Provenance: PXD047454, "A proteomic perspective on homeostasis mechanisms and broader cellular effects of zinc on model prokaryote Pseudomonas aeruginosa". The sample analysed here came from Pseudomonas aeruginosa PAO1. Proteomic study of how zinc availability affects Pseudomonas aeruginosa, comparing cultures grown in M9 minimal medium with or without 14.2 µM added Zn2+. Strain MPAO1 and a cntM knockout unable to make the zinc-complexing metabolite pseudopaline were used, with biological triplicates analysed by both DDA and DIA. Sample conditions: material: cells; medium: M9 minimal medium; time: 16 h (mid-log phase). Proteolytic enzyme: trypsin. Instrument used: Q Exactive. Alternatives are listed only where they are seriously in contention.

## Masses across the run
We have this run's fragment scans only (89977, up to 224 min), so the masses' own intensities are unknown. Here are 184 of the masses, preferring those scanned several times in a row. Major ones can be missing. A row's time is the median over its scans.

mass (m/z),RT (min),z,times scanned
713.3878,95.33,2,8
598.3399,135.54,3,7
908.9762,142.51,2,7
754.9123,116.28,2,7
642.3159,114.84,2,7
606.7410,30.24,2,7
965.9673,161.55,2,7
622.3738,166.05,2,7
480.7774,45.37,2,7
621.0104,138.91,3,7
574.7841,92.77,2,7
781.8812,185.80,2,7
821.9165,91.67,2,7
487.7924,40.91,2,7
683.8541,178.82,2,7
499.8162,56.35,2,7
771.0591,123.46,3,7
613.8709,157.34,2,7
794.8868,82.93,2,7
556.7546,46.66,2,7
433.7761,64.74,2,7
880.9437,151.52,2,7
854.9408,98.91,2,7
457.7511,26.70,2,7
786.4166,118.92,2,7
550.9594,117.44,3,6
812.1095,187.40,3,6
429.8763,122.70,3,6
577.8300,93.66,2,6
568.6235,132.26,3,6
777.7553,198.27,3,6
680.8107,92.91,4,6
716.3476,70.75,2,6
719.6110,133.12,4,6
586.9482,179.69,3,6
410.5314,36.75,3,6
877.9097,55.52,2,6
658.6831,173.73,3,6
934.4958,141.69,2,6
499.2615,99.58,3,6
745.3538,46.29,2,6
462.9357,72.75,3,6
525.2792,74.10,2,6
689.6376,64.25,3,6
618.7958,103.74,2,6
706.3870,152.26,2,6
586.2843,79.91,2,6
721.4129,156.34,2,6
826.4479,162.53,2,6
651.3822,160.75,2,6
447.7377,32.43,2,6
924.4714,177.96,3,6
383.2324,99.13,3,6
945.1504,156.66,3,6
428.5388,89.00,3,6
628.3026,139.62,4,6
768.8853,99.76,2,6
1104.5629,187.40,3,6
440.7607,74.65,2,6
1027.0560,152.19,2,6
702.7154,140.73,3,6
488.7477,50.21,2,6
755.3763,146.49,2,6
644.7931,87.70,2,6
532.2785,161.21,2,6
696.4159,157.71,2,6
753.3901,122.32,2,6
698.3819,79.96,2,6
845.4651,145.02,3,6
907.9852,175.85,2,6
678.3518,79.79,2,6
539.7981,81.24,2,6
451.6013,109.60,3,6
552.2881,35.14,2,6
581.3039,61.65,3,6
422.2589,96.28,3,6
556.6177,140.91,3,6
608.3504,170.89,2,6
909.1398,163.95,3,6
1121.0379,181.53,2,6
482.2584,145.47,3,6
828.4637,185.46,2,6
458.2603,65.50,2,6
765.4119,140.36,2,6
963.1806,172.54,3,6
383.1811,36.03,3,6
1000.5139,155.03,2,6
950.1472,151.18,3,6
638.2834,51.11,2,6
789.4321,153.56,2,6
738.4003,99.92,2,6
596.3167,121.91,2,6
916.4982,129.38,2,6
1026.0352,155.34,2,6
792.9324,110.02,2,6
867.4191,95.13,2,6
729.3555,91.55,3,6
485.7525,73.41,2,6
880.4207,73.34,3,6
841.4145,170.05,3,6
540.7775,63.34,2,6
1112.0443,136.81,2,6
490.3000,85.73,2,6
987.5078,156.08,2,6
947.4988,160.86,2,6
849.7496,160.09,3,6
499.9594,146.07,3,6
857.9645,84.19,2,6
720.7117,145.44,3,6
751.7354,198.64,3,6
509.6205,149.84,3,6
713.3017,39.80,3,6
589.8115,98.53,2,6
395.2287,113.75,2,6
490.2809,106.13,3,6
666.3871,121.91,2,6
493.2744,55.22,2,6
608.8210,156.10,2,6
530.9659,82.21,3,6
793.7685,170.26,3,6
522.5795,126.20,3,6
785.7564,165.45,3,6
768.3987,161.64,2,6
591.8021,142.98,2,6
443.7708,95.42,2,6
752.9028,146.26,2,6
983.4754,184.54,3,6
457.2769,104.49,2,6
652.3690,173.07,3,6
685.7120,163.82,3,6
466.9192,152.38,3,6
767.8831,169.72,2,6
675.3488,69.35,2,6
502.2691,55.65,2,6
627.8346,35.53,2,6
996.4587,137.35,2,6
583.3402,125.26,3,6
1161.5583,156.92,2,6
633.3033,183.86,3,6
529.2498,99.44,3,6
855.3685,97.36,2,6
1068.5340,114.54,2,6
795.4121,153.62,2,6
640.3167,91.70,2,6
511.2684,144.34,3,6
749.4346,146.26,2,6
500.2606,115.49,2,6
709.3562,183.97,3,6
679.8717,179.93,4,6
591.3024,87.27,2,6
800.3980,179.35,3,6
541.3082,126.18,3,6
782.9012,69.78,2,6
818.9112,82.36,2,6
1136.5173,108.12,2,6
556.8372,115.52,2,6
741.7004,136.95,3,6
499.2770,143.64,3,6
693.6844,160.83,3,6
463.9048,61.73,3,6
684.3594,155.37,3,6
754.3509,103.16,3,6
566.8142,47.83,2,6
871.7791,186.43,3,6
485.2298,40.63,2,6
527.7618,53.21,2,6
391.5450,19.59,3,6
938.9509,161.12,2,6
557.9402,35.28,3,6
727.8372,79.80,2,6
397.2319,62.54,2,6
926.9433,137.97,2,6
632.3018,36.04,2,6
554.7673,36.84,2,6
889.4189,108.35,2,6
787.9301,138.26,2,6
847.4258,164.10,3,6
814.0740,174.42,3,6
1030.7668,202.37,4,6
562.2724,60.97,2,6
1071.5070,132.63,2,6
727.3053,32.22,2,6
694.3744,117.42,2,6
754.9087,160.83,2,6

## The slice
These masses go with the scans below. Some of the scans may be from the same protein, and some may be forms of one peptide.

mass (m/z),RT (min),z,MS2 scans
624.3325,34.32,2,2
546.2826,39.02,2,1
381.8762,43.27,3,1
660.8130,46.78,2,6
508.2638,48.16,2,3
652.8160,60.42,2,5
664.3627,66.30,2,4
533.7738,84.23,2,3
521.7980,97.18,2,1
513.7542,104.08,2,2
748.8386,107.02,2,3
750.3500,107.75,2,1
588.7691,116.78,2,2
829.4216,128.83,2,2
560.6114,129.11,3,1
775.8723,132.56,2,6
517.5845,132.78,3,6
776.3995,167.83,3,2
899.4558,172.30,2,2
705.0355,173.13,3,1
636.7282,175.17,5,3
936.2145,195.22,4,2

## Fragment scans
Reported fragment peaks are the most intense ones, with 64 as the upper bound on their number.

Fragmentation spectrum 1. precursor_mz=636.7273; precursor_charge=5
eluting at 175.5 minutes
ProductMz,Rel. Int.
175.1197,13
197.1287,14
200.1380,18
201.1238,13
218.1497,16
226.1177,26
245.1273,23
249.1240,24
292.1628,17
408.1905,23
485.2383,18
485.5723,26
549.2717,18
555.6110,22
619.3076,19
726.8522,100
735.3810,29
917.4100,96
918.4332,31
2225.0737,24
Rank 1: unidentified

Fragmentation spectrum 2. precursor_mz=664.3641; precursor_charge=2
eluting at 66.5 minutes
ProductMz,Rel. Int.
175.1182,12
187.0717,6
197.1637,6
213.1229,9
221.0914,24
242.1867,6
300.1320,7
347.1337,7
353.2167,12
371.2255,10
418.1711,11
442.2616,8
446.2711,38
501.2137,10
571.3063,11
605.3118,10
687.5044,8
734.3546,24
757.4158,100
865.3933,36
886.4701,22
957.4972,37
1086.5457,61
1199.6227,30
Rank 1: unknown

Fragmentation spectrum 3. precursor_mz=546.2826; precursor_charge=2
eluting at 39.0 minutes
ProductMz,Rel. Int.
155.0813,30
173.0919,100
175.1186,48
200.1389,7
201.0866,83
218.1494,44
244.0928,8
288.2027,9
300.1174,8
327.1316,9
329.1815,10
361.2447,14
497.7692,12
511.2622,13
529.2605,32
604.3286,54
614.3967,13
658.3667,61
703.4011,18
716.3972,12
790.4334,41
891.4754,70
Rank 1: AETSVNETLK
Confidence: near certain
Not ruled out: -
Peak annotations: 173.0919 -> a2, 201.0866 -> b2, 244.0928 -> int NE, 361.2447 -> y3, 604.3286 -> y5, 703.4011 -> y6, 790.4334 -> y7, 891.4754 -> y8

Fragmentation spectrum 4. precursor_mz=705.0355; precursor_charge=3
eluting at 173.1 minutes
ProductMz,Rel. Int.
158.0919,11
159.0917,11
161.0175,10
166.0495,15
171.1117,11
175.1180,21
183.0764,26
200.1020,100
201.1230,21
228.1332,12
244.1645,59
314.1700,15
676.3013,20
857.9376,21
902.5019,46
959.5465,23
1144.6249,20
Rank 1: AQAQAEIEQELNSVKDALR
Confidence: very likely
Not ruled out: -
Peak annotations: 158.0919 -> y1-NH3, 175.1180 -> y1, 183.0764 -> b2-NH3, 200.1020 -> b2, 228.1332 -> int LN, 314.1700 -> int AEI, 902.5019 -> y8, 1144.6249 -> y10

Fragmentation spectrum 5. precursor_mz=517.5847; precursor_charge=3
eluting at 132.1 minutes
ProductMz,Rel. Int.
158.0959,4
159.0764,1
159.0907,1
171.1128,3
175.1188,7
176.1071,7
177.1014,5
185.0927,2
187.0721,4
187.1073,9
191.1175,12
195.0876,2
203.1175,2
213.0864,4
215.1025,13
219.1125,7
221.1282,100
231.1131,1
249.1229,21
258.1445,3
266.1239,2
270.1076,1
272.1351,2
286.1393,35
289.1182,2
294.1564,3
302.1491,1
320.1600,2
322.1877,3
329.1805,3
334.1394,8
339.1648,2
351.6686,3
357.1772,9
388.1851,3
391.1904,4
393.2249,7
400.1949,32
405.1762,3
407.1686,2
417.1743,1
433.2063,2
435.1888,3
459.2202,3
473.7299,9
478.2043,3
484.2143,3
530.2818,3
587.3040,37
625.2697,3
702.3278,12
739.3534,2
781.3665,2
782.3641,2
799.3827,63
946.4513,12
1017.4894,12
Rank 1: TFADVAFPDGHAFR
Confidence: near certain
Not ruled out: -
Peak annotations: 159.0764 -> int AD-CO, 171.1128 -> int VA, 175.1188 -> y1, 185.0927 -> int PD-CO, 187.0721 -> int AD, 187.1073 -> int DV-CO, 191.1175 -> int FA-CO, 195.0876 -> int GH, 213.0864 -> int PD, 215.1025 -> int DV, 219.1125 -> int FA, 221.1282 -> a2, 231.1131 -> b2-H2O, 249.1229 -> b2, 266.1239 -> int GHA, 270.1076 -> int PDG, 286.1393 -> int ADV, 294.1564 -> y5^2, 302.1491 -> b3-H2O, 320.1600 -> b3, 322.1877 -> y2, 334.1394 -> int FAD, 351.6686 -> y6^2, 357.1772 -> int ADVA, 391.1904 -> y7-H2O^2, 393.2249 -> y3, 400.1949 -> y7^2, 407.1686 -> int PDGH, 417.1743 -> b4-H2O, 433.2063 -> int FADV, 435.1888 -> b4, 473.7299 -> y8^2, 478.2043 -> int PDGHA, 530.2818 -> y4, 587.3040 -> y5, 625.2697 -> int PDGHAF, 702.3278 -> y6, 781.3665 -> y7-H2O, 782.3641 -> y7-NH3, 799.3827 -> y7, 946.4513 -> y8, 1017.4894 -> y9

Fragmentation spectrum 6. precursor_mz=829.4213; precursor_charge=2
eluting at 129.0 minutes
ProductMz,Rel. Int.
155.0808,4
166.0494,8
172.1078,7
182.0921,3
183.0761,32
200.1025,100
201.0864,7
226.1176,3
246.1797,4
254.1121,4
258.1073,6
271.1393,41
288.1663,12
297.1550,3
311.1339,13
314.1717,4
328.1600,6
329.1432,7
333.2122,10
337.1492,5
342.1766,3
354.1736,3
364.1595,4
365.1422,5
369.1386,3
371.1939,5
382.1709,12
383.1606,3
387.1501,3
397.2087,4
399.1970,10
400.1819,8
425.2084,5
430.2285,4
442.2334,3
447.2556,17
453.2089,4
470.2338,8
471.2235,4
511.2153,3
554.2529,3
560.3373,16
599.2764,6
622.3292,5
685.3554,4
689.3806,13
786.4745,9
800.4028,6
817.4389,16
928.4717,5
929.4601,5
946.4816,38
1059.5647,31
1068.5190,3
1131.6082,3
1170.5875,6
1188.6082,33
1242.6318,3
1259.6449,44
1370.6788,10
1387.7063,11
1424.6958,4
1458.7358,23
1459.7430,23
Compared with scan 4, the neutral mass is about 455.26 Da lighter. The peaks in common include scan 4's b2. Shifted by that mass: scan 4's y8 to 447.2556 (y4 here), y10 to 689.3806 (y6 here).
Rank 1: AQAQAEIEQELNSVK
Confidence: near certain
Not ruled out: -
Peak annotations: 172.1078 -> a2, 182.0921 -> b2-H2O, 183.0761 -> b2-NH3, 200.1025 -> b2, 201.0864 -> int AE, 246.1797 -> y2, 254.1121 -> b3-NH3, 258.1073 -> int EQ, 271.1393 -> b3, 311.1339 -> int QAE-H2O, 314.1717 -> int AEI, 328.1600 -> int QAQ, 329.1432 -> int QAE, 333.2122 -> y3, 369.1386 -> int EQE-H2O, 371.1939 -> int IEQ, 382.1709 -> b4-NH3, 387.1501 -> int EQE, 399.1970 -> b4, 400.1819 -> int AQAE, 430.2285 -> y4-NH3, 447.2556 -> y4, 453.2089 -> b5-NH3, 470.2338 -> b5, 560.3373 -> y5, 599.2764 -> b6, 685.3554 -> y12-H2O^2, 689.3806 -> y6, 817.4389 -> y7, 928.4717 -> y8-H2O, 929.4601 -> y8-NH3, 946.4816 -> y8, 1059.5647 -> y9, 1170.5875 -> y10-H2O, 1188.6082 -> y10, 1259.6449 -> y11, 1370.6788 -> y12-NH3, 1387.7063 -> y12, 1458.7358 -> y13, 1459.7430 -> y13 isotope

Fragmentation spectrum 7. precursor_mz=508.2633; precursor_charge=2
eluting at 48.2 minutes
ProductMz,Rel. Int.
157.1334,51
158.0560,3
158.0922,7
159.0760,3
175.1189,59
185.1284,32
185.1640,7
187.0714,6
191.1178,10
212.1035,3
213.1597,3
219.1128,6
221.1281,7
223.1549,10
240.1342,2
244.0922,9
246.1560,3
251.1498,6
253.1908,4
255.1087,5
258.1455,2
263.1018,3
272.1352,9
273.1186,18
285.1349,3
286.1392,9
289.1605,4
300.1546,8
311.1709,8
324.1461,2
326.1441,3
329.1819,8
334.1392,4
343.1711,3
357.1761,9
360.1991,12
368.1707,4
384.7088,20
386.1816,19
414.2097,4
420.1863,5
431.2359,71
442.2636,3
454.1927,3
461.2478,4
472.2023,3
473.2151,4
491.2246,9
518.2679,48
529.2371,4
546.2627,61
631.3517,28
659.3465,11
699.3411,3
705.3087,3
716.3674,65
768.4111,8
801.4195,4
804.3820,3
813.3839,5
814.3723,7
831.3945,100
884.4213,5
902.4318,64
Rank 1: IADGLDAANR
Confidence: near certain
Not ruled out: -
Peak annotations: 157.1334 -> a2, 158.0922 -> y1-NH3, 159.0760 -> int AD-CO, 175.1189 -> y1, 185.1284 -> b2, 187.0714 -> int AD, 244.0922 -> int ADG, 272.1352 -> y2-NH3, 286.1392 -> int DGL, 289.1605 -> y2, 300.1546 -> b3, 329.1819 -> a4, 343.1711 -> y3-NH3, 357.1761 -> b4, 360.1991 -> y3, 414.2097 -> y4-NH3, 431.2359 -> y4, 529.2371 -> y5-NH3, 546.2627 -> y5, 659.3465 -> y6, 699.3411 -> y7-NH3, 716.3674 -> y7, 813.3839 -> y8-H2O, 814.3723 -> y8-NH3, 831.3945 -> y8, 884.4213 -> y9-H2O, 902.4318 -> y9

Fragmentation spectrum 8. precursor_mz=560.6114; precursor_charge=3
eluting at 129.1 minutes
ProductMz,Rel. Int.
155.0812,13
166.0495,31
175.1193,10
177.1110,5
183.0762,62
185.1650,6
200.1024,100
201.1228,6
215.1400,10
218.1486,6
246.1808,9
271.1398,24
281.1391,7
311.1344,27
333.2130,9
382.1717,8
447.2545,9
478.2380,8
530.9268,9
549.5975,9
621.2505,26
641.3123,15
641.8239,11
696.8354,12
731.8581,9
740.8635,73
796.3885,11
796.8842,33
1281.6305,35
Relative to scan 6, the neutral mass is about 21.98 Da heavier. The peaks in common include scan 6's b2, b3, y2, y3 and y4. Moved by the same mass: that scan's b6 to 621.2505, y11 to 1281.6305.
Rank 1: AQAQAEIEQELNSVK with a sodium ion in place of a proton (+21.982 Da); the site is not settled
Confidence: very likely
Not ruled out: -
Peak annotations: 183.0762 -> b2-NH3, 200.1024 -> b2, 246.1808 -> y2, 271.1398 -> b3, 333.2130 -> y3, 382.1717 -> b4-NH3, 447.2545 -> y4, 621.2505 -> b6, 641.3123 -> y11^2, 696.8354 -> y12-NH3^2, 731.8581 -> y13-H2O^2, 740.8635 -> y13^2, 796.3885 -> y14-NH3^2, 1281.6305 -> y11

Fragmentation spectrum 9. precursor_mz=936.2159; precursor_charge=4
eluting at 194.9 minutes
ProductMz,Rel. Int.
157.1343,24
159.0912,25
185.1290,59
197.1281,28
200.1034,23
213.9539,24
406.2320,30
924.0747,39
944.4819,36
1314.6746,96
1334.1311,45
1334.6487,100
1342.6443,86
Rank 1: not identified

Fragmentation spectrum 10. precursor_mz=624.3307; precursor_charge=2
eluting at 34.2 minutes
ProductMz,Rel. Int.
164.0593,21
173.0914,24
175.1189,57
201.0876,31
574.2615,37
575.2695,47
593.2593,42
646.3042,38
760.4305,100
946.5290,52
Relative to scan 3, the neutral mass is about 156.10 Da heavier. The peaks in common include that scan's b2. Moved by the same mass: scan 3's y5 to 760.4305 (y6 here), y7 to 946.5290 (y8 here).
Rank 1: AETSVNETLKR
Confidence: very likely
Not ruled out: -
Peak annotations: 173.0914 -> a2, 175.1189 -> y1, 201.0876 -> b2, 760.4305 -> y6, 946.5290 -> y8

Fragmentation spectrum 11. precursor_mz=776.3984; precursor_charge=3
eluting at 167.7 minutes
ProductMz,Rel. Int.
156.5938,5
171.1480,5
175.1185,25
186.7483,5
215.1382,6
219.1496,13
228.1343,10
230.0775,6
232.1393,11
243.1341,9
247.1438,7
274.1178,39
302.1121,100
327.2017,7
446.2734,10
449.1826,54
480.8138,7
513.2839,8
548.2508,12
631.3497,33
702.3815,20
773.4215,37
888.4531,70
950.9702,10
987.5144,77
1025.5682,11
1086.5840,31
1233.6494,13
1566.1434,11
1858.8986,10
Rank 1: unidentified

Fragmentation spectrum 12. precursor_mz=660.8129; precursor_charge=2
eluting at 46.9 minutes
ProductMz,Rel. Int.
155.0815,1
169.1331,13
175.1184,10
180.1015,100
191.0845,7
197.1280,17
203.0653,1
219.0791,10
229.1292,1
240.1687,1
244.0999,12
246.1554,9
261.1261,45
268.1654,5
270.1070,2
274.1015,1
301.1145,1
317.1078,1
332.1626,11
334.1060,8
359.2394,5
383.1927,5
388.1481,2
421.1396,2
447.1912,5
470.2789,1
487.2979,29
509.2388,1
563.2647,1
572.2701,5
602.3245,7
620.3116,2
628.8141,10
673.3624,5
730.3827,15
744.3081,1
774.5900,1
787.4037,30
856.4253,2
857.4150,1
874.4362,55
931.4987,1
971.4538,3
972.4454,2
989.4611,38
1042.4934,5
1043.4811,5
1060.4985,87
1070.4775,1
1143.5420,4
Rank 1: LM[+15.9949]ADSGGADQIAR
Confidence: near certain
Not ruled out: -
Peak annotations: 175.1184 -> y1, 191.0845 -> int M[+15.9949]A-CO, 197.1280 -> b2-CH4SO, 203.0653 -> int DS, 219.0791 -> int M[+15.9949]A, 229.1292 -> y2-NH3, 246.1554 -> y2, 261.1261 -> b2, 268.1654 -> b3-CH4SO, 274.1015 -> int ADS, 301.1145 -> int GGAD, 317.1078 -> int DSGG, 332.1626 -> b3, 334.1060 -> int M[+15.9949]AD, 359.2394 -> y3, 383.1927 -> b4-CH4SO, 421.1396 -> int M[+15.9949]ADS, 447.1912 -> b4, 487.2979 -> y4, 602.3245 -> y5, 628.8141 -> prec-CH4SO^2, 673.3624 -> y6, 730.3827 -> y7, 787.4037 -> y8, 856.4253 -> y9-H2O, 857.4150 -> y9-NH3, 874.4362 -> y9, 971.4538 -> y10-H2O, 989.4611 -> y10, 1042.4934 -> y11-H2O, 1043.4811 -> y11-NH3, 1060.4985 -> y11, 1143.5420 -> y12-CH4SO

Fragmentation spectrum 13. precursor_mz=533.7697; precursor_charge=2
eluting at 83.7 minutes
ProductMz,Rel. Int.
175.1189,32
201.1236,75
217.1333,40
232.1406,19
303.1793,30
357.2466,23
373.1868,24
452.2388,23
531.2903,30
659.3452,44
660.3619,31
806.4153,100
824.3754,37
Rank 1: YPFQVEQR
Confidence: near certain
Not ruled out: -
Peak annotations: 175.1189 -> y1, 303.1793 -> y2, 373.1868 -> int PFQ, 452.2388 -> y7^2, 531.2903 -> y4, 659.3452 -> y5, 806.4153 -> y6

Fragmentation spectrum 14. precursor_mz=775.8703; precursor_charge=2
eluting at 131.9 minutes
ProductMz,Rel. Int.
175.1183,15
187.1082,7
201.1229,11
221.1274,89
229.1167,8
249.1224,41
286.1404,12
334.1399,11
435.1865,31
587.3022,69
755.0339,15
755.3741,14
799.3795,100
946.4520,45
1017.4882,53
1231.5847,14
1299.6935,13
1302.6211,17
Same neutral mass as scan 5, at another charge and at about the same time. Recurring here: that scan's b2, b4, y1, y5, y7, y8 and y9.
Rank 1: TFADVAFPDGHAFR
Confidence: near certain
Not ruled out: -
Peak annotations: 175.1183 -> y1, 221.1274 -> a2, 249.1224 -> b2, 286.1404 -> int ADV, 334.1399 -> int FAD, 435.1865 -> b4, 587.3022 -> y5, 799.3795 -> y7, 946.4520 -> y8, 1017.4882 -> y9, 1231.5847 -> y11, 1302.6211 -> y12

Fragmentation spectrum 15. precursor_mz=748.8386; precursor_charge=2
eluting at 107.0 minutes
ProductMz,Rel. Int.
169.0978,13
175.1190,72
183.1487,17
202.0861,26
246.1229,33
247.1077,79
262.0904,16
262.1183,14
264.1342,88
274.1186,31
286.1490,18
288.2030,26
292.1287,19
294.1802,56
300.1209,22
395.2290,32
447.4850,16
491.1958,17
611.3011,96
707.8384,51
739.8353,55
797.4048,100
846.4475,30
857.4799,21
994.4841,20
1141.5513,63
Rank 1: QYFNM[+15.9949]SVSETFK
Confidence: very likely
Not ruled out: -
Peak annotations: 262.1183 -> int FN, 264.1342 -> a2, 274.1186 -> b2-H2O, 292.1287 -> b2, 294.1802 -> y2, 395.2290 -> y3, 611.3011 -> y5, 739.8353 -> prec-H2O^2, 797.4048 -> y7, 994.4841 -> y9-CH4SO, 1141.5513 -> y10-CH4SO

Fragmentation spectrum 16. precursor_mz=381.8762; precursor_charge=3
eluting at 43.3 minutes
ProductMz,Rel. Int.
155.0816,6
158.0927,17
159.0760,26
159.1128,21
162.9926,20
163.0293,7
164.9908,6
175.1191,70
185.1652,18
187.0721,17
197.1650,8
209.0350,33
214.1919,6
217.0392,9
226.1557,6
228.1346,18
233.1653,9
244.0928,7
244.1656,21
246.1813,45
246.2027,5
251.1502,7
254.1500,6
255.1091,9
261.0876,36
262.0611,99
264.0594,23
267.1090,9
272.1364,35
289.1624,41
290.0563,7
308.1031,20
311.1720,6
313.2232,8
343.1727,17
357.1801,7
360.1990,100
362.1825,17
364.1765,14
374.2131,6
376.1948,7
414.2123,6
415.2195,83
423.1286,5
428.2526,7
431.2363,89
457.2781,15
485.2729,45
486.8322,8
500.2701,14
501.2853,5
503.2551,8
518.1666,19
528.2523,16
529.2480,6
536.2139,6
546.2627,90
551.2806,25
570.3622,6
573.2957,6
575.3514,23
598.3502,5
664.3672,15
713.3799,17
Against scan 7, the neutral mass is about 128.09 Da heavier. Recurring here: that scan's y1, y2, y3, y4 and y5. Moved by the same mass: that scan's b2 to 313.2232 (b3 here), b3 to 428.2526 (b4 here), b4 to 485.2729 (b5 here).
Rank 1: KIADGLDAANR
Confidence: near certain
Not ruled out: -
Peak annotations: 158.0927 -> y1-NH3, 159.0760 -> int AD-CO, 175.1191 -> y1, 187.0721 -> int AD, 214.1919 -> a2, 244.0928 -> int ADG, 272.1364 -> y2-NH3, 289.1624 -> y2, 313.2232 -> b3, 343.1727 -> y3-NH3, 357.1801 -> int IADG, 360.1990 -> y3, 414.2123 -> y4-NH3, 428.2526 -> b4, 431.2363 -> y4, 457.2781 -> a5, 485.2729 -> b5, 528.2523 -> y5-H2O, 546.2627 -> y5, 570.3622 -> a6, 598.3502 -> b6, 713.3799 -> b7

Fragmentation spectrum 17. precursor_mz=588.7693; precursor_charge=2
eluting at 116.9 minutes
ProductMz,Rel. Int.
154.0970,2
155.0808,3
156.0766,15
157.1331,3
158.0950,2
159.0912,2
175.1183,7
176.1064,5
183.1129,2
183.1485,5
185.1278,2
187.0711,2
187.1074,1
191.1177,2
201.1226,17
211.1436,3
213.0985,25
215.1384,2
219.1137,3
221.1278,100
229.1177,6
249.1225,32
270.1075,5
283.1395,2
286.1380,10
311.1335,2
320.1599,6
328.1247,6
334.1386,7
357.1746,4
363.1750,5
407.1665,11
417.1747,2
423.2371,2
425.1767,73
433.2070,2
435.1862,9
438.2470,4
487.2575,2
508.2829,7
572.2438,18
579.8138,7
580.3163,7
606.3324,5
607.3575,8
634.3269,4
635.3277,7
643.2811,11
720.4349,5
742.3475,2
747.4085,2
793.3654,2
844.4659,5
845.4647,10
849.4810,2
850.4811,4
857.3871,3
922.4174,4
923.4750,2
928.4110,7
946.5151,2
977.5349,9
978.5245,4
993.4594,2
Against scan 14, this peptide measures about 374.20 Da lighter. The peaks in common include scan 14's b2 and b4. Moved by the same mass: scan 14's y5 to 213.0985 (y2 here), y7 to 425.1767 (y4 here), y8 to 572.2438 (y5 here), y9 to 643.2811 (y6 here), y12 to 928.4110 (y9 here).
Rank 1: TFADVAFPDGH
Confidence: near certain
Not ruled out: -
Peak annotations: 156.0766 -> y1, 187.0711 -> int AD, 191.1177 -> int FA-CO, 213.0985 -> y2, 219.1137 -> int FA, 221.1278 -> a2, 249.1225 -> b2, 270.1075 -> int PDG, 286.1380 -> int ADV, 320.1599 -> b3, 328.1247 -> y3, 334.1386 -> int FAD, 357.1746 -> int ADVA, 407.1665 -> y4-H2O, 417.1747 -> b4-H2O, 425.1767 -> y4, 433.2070 -> int FADV, 435.1862 -> b4, 572.2438 -> y5, 643.2811 -> y6, 742.3475 -> y7, 928.4110 -> y9

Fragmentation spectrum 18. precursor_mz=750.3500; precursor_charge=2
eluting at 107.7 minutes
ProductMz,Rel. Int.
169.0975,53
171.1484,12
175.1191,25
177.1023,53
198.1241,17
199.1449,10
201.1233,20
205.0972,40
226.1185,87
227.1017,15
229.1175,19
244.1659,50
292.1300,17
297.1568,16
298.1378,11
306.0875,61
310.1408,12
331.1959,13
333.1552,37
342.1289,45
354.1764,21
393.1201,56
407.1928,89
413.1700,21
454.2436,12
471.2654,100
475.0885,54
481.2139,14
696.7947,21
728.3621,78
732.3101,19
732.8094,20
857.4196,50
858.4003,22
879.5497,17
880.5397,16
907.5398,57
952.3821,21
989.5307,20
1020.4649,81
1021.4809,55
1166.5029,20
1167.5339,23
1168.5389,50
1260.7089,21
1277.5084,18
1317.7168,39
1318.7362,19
Rank 1: GFQFYEGAEPAQR
Confidence: near certain
Not ruled out: -
Peak annotations: 175.1191 -> y1, 177.1023 -> a2, 205.0972 -> b2, 297.1568 -> int PAQ, 298.1378 -> int AEP, 333.1552 -> b3, 454.2436 -> y4-NH3, 471.2654 -> y4, 728.3621 -> y7, 857.4196 -> y8, 1020.4649 -> y9, 1167.5339 -> y10

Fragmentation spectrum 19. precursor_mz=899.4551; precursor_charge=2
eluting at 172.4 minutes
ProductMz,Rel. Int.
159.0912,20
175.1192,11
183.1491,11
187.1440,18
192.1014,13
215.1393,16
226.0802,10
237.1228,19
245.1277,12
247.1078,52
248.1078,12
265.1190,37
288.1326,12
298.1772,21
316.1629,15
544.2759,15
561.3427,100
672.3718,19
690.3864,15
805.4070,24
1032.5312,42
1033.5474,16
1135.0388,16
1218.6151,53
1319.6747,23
Rank 1: YTLTTWVQDEPFAVK
Confidence: near certain
Not ruled out: -
Peak annotations: 159.0912 -> Imm-W, 187.1440 -> int TL-CO, 215.1393 -> int TL, 237.1228 -> a2, 245.1277 -> int PF, 247.1078 -> b2-H2O, 265.1190 -> b2, 288.1326 -> int TW, 561.3427 -> y5, 672.3718 -> y6-H2O, 690.3864 -> y6, 805.4070 -> y7, 1032.5312 -> y9, 1218.6151 -> y10, 1319.6747 -> y11

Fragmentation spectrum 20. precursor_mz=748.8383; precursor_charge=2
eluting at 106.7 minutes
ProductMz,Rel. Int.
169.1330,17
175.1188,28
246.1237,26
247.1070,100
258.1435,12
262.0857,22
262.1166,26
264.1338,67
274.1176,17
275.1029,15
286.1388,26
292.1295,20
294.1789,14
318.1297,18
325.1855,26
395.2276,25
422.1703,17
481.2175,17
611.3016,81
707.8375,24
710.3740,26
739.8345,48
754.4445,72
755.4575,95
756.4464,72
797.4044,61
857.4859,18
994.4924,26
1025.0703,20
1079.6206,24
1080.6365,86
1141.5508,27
Same precursor as scan 15 and at about the same time. Shared peaks include scan 15's b2, y2, y3, y5 and y7.
Rank 1: QYFNM[+15.9949]SVSETFK
Confidence: near certain
Not ruled out: -
Peak annotations: 264.1338 -> a2, 274.1176 -> b2-H2O, 275.1029 -> b2-NH3, 292.1295 -> b2, 294.1789 -> y2, 318.1297 -> int SET, 395.2276 -> y3, 422.1703 -> b3-NH3, 611.3016 -> y5, 710.3740 -> y6, 739.8345 -> prec-H2O^2, 797.4044 -> y7, 1141.5508 -> y10-CH4SO

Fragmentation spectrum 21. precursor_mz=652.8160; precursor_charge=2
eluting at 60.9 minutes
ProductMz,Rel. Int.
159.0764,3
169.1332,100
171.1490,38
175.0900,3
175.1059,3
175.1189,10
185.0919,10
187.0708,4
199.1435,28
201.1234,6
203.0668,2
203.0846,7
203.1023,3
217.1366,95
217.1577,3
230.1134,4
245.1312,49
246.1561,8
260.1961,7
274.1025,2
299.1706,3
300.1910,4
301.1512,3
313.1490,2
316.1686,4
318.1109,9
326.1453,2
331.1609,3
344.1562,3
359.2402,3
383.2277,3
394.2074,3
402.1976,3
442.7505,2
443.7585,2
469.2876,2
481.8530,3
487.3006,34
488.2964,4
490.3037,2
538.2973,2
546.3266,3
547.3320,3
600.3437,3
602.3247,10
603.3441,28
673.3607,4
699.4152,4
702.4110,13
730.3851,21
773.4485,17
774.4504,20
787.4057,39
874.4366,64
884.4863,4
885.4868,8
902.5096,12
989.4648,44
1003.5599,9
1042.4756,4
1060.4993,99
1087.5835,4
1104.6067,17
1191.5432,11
Compared with scan 12, this peptide measures about 15.99 Da lighter. Shared peaks include that scan's y4, y5, y6, y7, y8, y9, y10 and y11. Shifted by that mass: that scan's b2 to 245.1312, b3 to 316.1686.
Rank 1: LMADSGGADQIAR
Confidence: near certain
Not ruled out: -
Peak annotations: 159.0764 -> int AD-CO, 175.0900 -> int MA-CO, 175.1189 -> y1, 187.0708 -> int AD, 203.0668 -> int DS, 203.0846 -> int MA, 217.1366 -> a2, 245.1312 -> b2, 246.1561 -> y2, 274.1025 -> int ADS, 316.1686 -> b3, 318.1109 -> int MAD, 359.2402 -> y3, 394.2074 -> y8^2, 469.2876 -> y4-H2O, 487.3006 -> y4, 602.3247 -> y5, 673.3607 -> y6, 730.3851 -> y7, 787.4057 -> y8, 874.4366 -> y9, 989.4648 -> y10, 1060.4993 -> y11, 1191.5432 -> y12
Further peaks fit a co-eluting peptide: VVTTQAVGGTGALK (2+, m/z 651.37): 199.1435 -> b2, 260.1961 -> y2, 300.1910 -> b3, 546.3266 -> y6, 603.3441 -> y7, 702.4110 -> y8, 773.4485 -> y9

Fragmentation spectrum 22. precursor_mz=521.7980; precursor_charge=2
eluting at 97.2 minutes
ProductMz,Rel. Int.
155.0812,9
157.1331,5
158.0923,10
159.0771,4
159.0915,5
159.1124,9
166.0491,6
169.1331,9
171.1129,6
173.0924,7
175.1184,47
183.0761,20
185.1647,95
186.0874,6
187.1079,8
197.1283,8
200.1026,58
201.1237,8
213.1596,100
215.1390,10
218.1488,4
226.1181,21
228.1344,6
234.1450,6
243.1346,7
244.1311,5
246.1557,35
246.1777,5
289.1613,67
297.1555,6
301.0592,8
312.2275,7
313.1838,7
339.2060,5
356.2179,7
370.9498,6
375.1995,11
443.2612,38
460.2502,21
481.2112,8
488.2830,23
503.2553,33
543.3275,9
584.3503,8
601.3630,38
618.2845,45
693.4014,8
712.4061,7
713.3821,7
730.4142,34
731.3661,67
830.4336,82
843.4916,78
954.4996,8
Rank 1: AQLELIEAR
Confidence: near certain
Not ruled out: -
Peak annotations: 158.0923 -> y1-NH3, 175.1184 -> y1, 183.0761 -> b2-NH3, 200.1026 -> b2, 246.1557 -> y2, 313.1838 -> b3, 356.2179 -> int LEL, 375.1995 -> y3, 488.2830 -> y4, 601.3630 -> y5, 712.4061 -> y6-H2O, 713.3821 -> y6-NH3, 730.4142 -> y6, 843.4916 -> y7
Further peaks fit a co-eluting peptide: VLVLDVDNR (2+, m/z 521.80): 213.1596 -> b2, 289.1613 -> y2, 312.2275 -> b3, 503.2553 -> y4, 618.2845 -> y5, 731.3661 -> y6, 830.4336 -> y7

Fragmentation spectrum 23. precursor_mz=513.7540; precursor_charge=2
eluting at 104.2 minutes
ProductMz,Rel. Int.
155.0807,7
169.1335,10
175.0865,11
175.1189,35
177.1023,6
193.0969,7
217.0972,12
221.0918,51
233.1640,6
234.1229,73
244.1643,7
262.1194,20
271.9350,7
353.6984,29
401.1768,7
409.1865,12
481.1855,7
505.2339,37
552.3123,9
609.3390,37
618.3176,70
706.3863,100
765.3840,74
Rank 1: NFFLSNER
Confidence: near certain
Not ruled out: -
Peak annotations: 175.1189 -> y1, 234.1229 -> a2, 262.1194 -> b2, 401.1768 -> y3-NH3, 409.1865 -> b3, 505.2339 -> y4, 618.3176 -> y5, 765.3840 -> y6

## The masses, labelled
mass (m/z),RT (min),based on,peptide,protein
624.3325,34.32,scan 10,AETSVNETLKR,mrcB
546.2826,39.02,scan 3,AETSVNETLK,mrcB
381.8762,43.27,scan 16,KIADGLDAANR,atpF
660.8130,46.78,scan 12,LM[+15.9949]ADSGGADQIAR,gnuT
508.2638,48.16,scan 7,IADGLDAANR,atpF
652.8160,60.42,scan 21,LMADSGGADQIAR,gnuT
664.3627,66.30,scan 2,not assigned,-
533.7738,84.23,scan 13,YPFQVEQR,mrcB
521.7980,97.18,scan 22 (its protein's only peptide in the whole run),AQLELIEAR,Rieske domain-containing protein (Q9HYA9) (rests on one peptide)
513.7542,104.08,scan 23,NFFLSNER,mrcB
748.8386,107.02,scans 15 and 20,QYFNM[+15.9949]SVSETFK,gnuT
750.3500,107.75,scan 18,GFQFYEGAEPAQR,mrcB
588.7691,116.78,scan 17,TFADVAFPDGH,gnuT
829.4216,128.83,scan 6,AQAQAEIEQELNSVK,atpF
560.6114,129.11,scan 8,AQAQAEIEQELNSVK with a sodium ion in place of a proton (+21.982 Da); the site is not settled,atpF
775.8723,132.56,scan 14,TFADVAFPDGHAFR,gnuT
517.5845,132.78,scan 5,TFADVAFPDGHAFR,gnuT
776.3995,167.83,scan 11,not assigned,-
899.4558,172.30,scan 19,YTLTTWVQDEPFAVK,mrcB
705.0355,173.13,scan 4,AQAQAEIEQELNSVKDALR,atpF
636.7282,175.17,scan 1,not assigned,-
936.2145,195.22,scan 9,not assigned,-

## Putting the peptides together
- Scans 3, 10, 13, 18, 19 and 23: 6 peptides of Penicillin-binding protein 1B (mrcB, G3XD31). These scans cover residues 116-128, 232-239, 408-418, 485-499 and 609-616 of its 774 residues.
- Scans 4, 6, 7, 8 and 16: 4 peptides of ATP synthase subunit b (atpF, Q9HT16). These scans cover residues 39-49 and 103-121 of its 156 residues.
- Scans 5, 12, 14, 15, 17, 20 and 21: 4 peptides of Gluconate permease (gnuT, Q9ZIJ1). These scans cover residues 82-94, 251-264 and 415-426 of its 450 residues.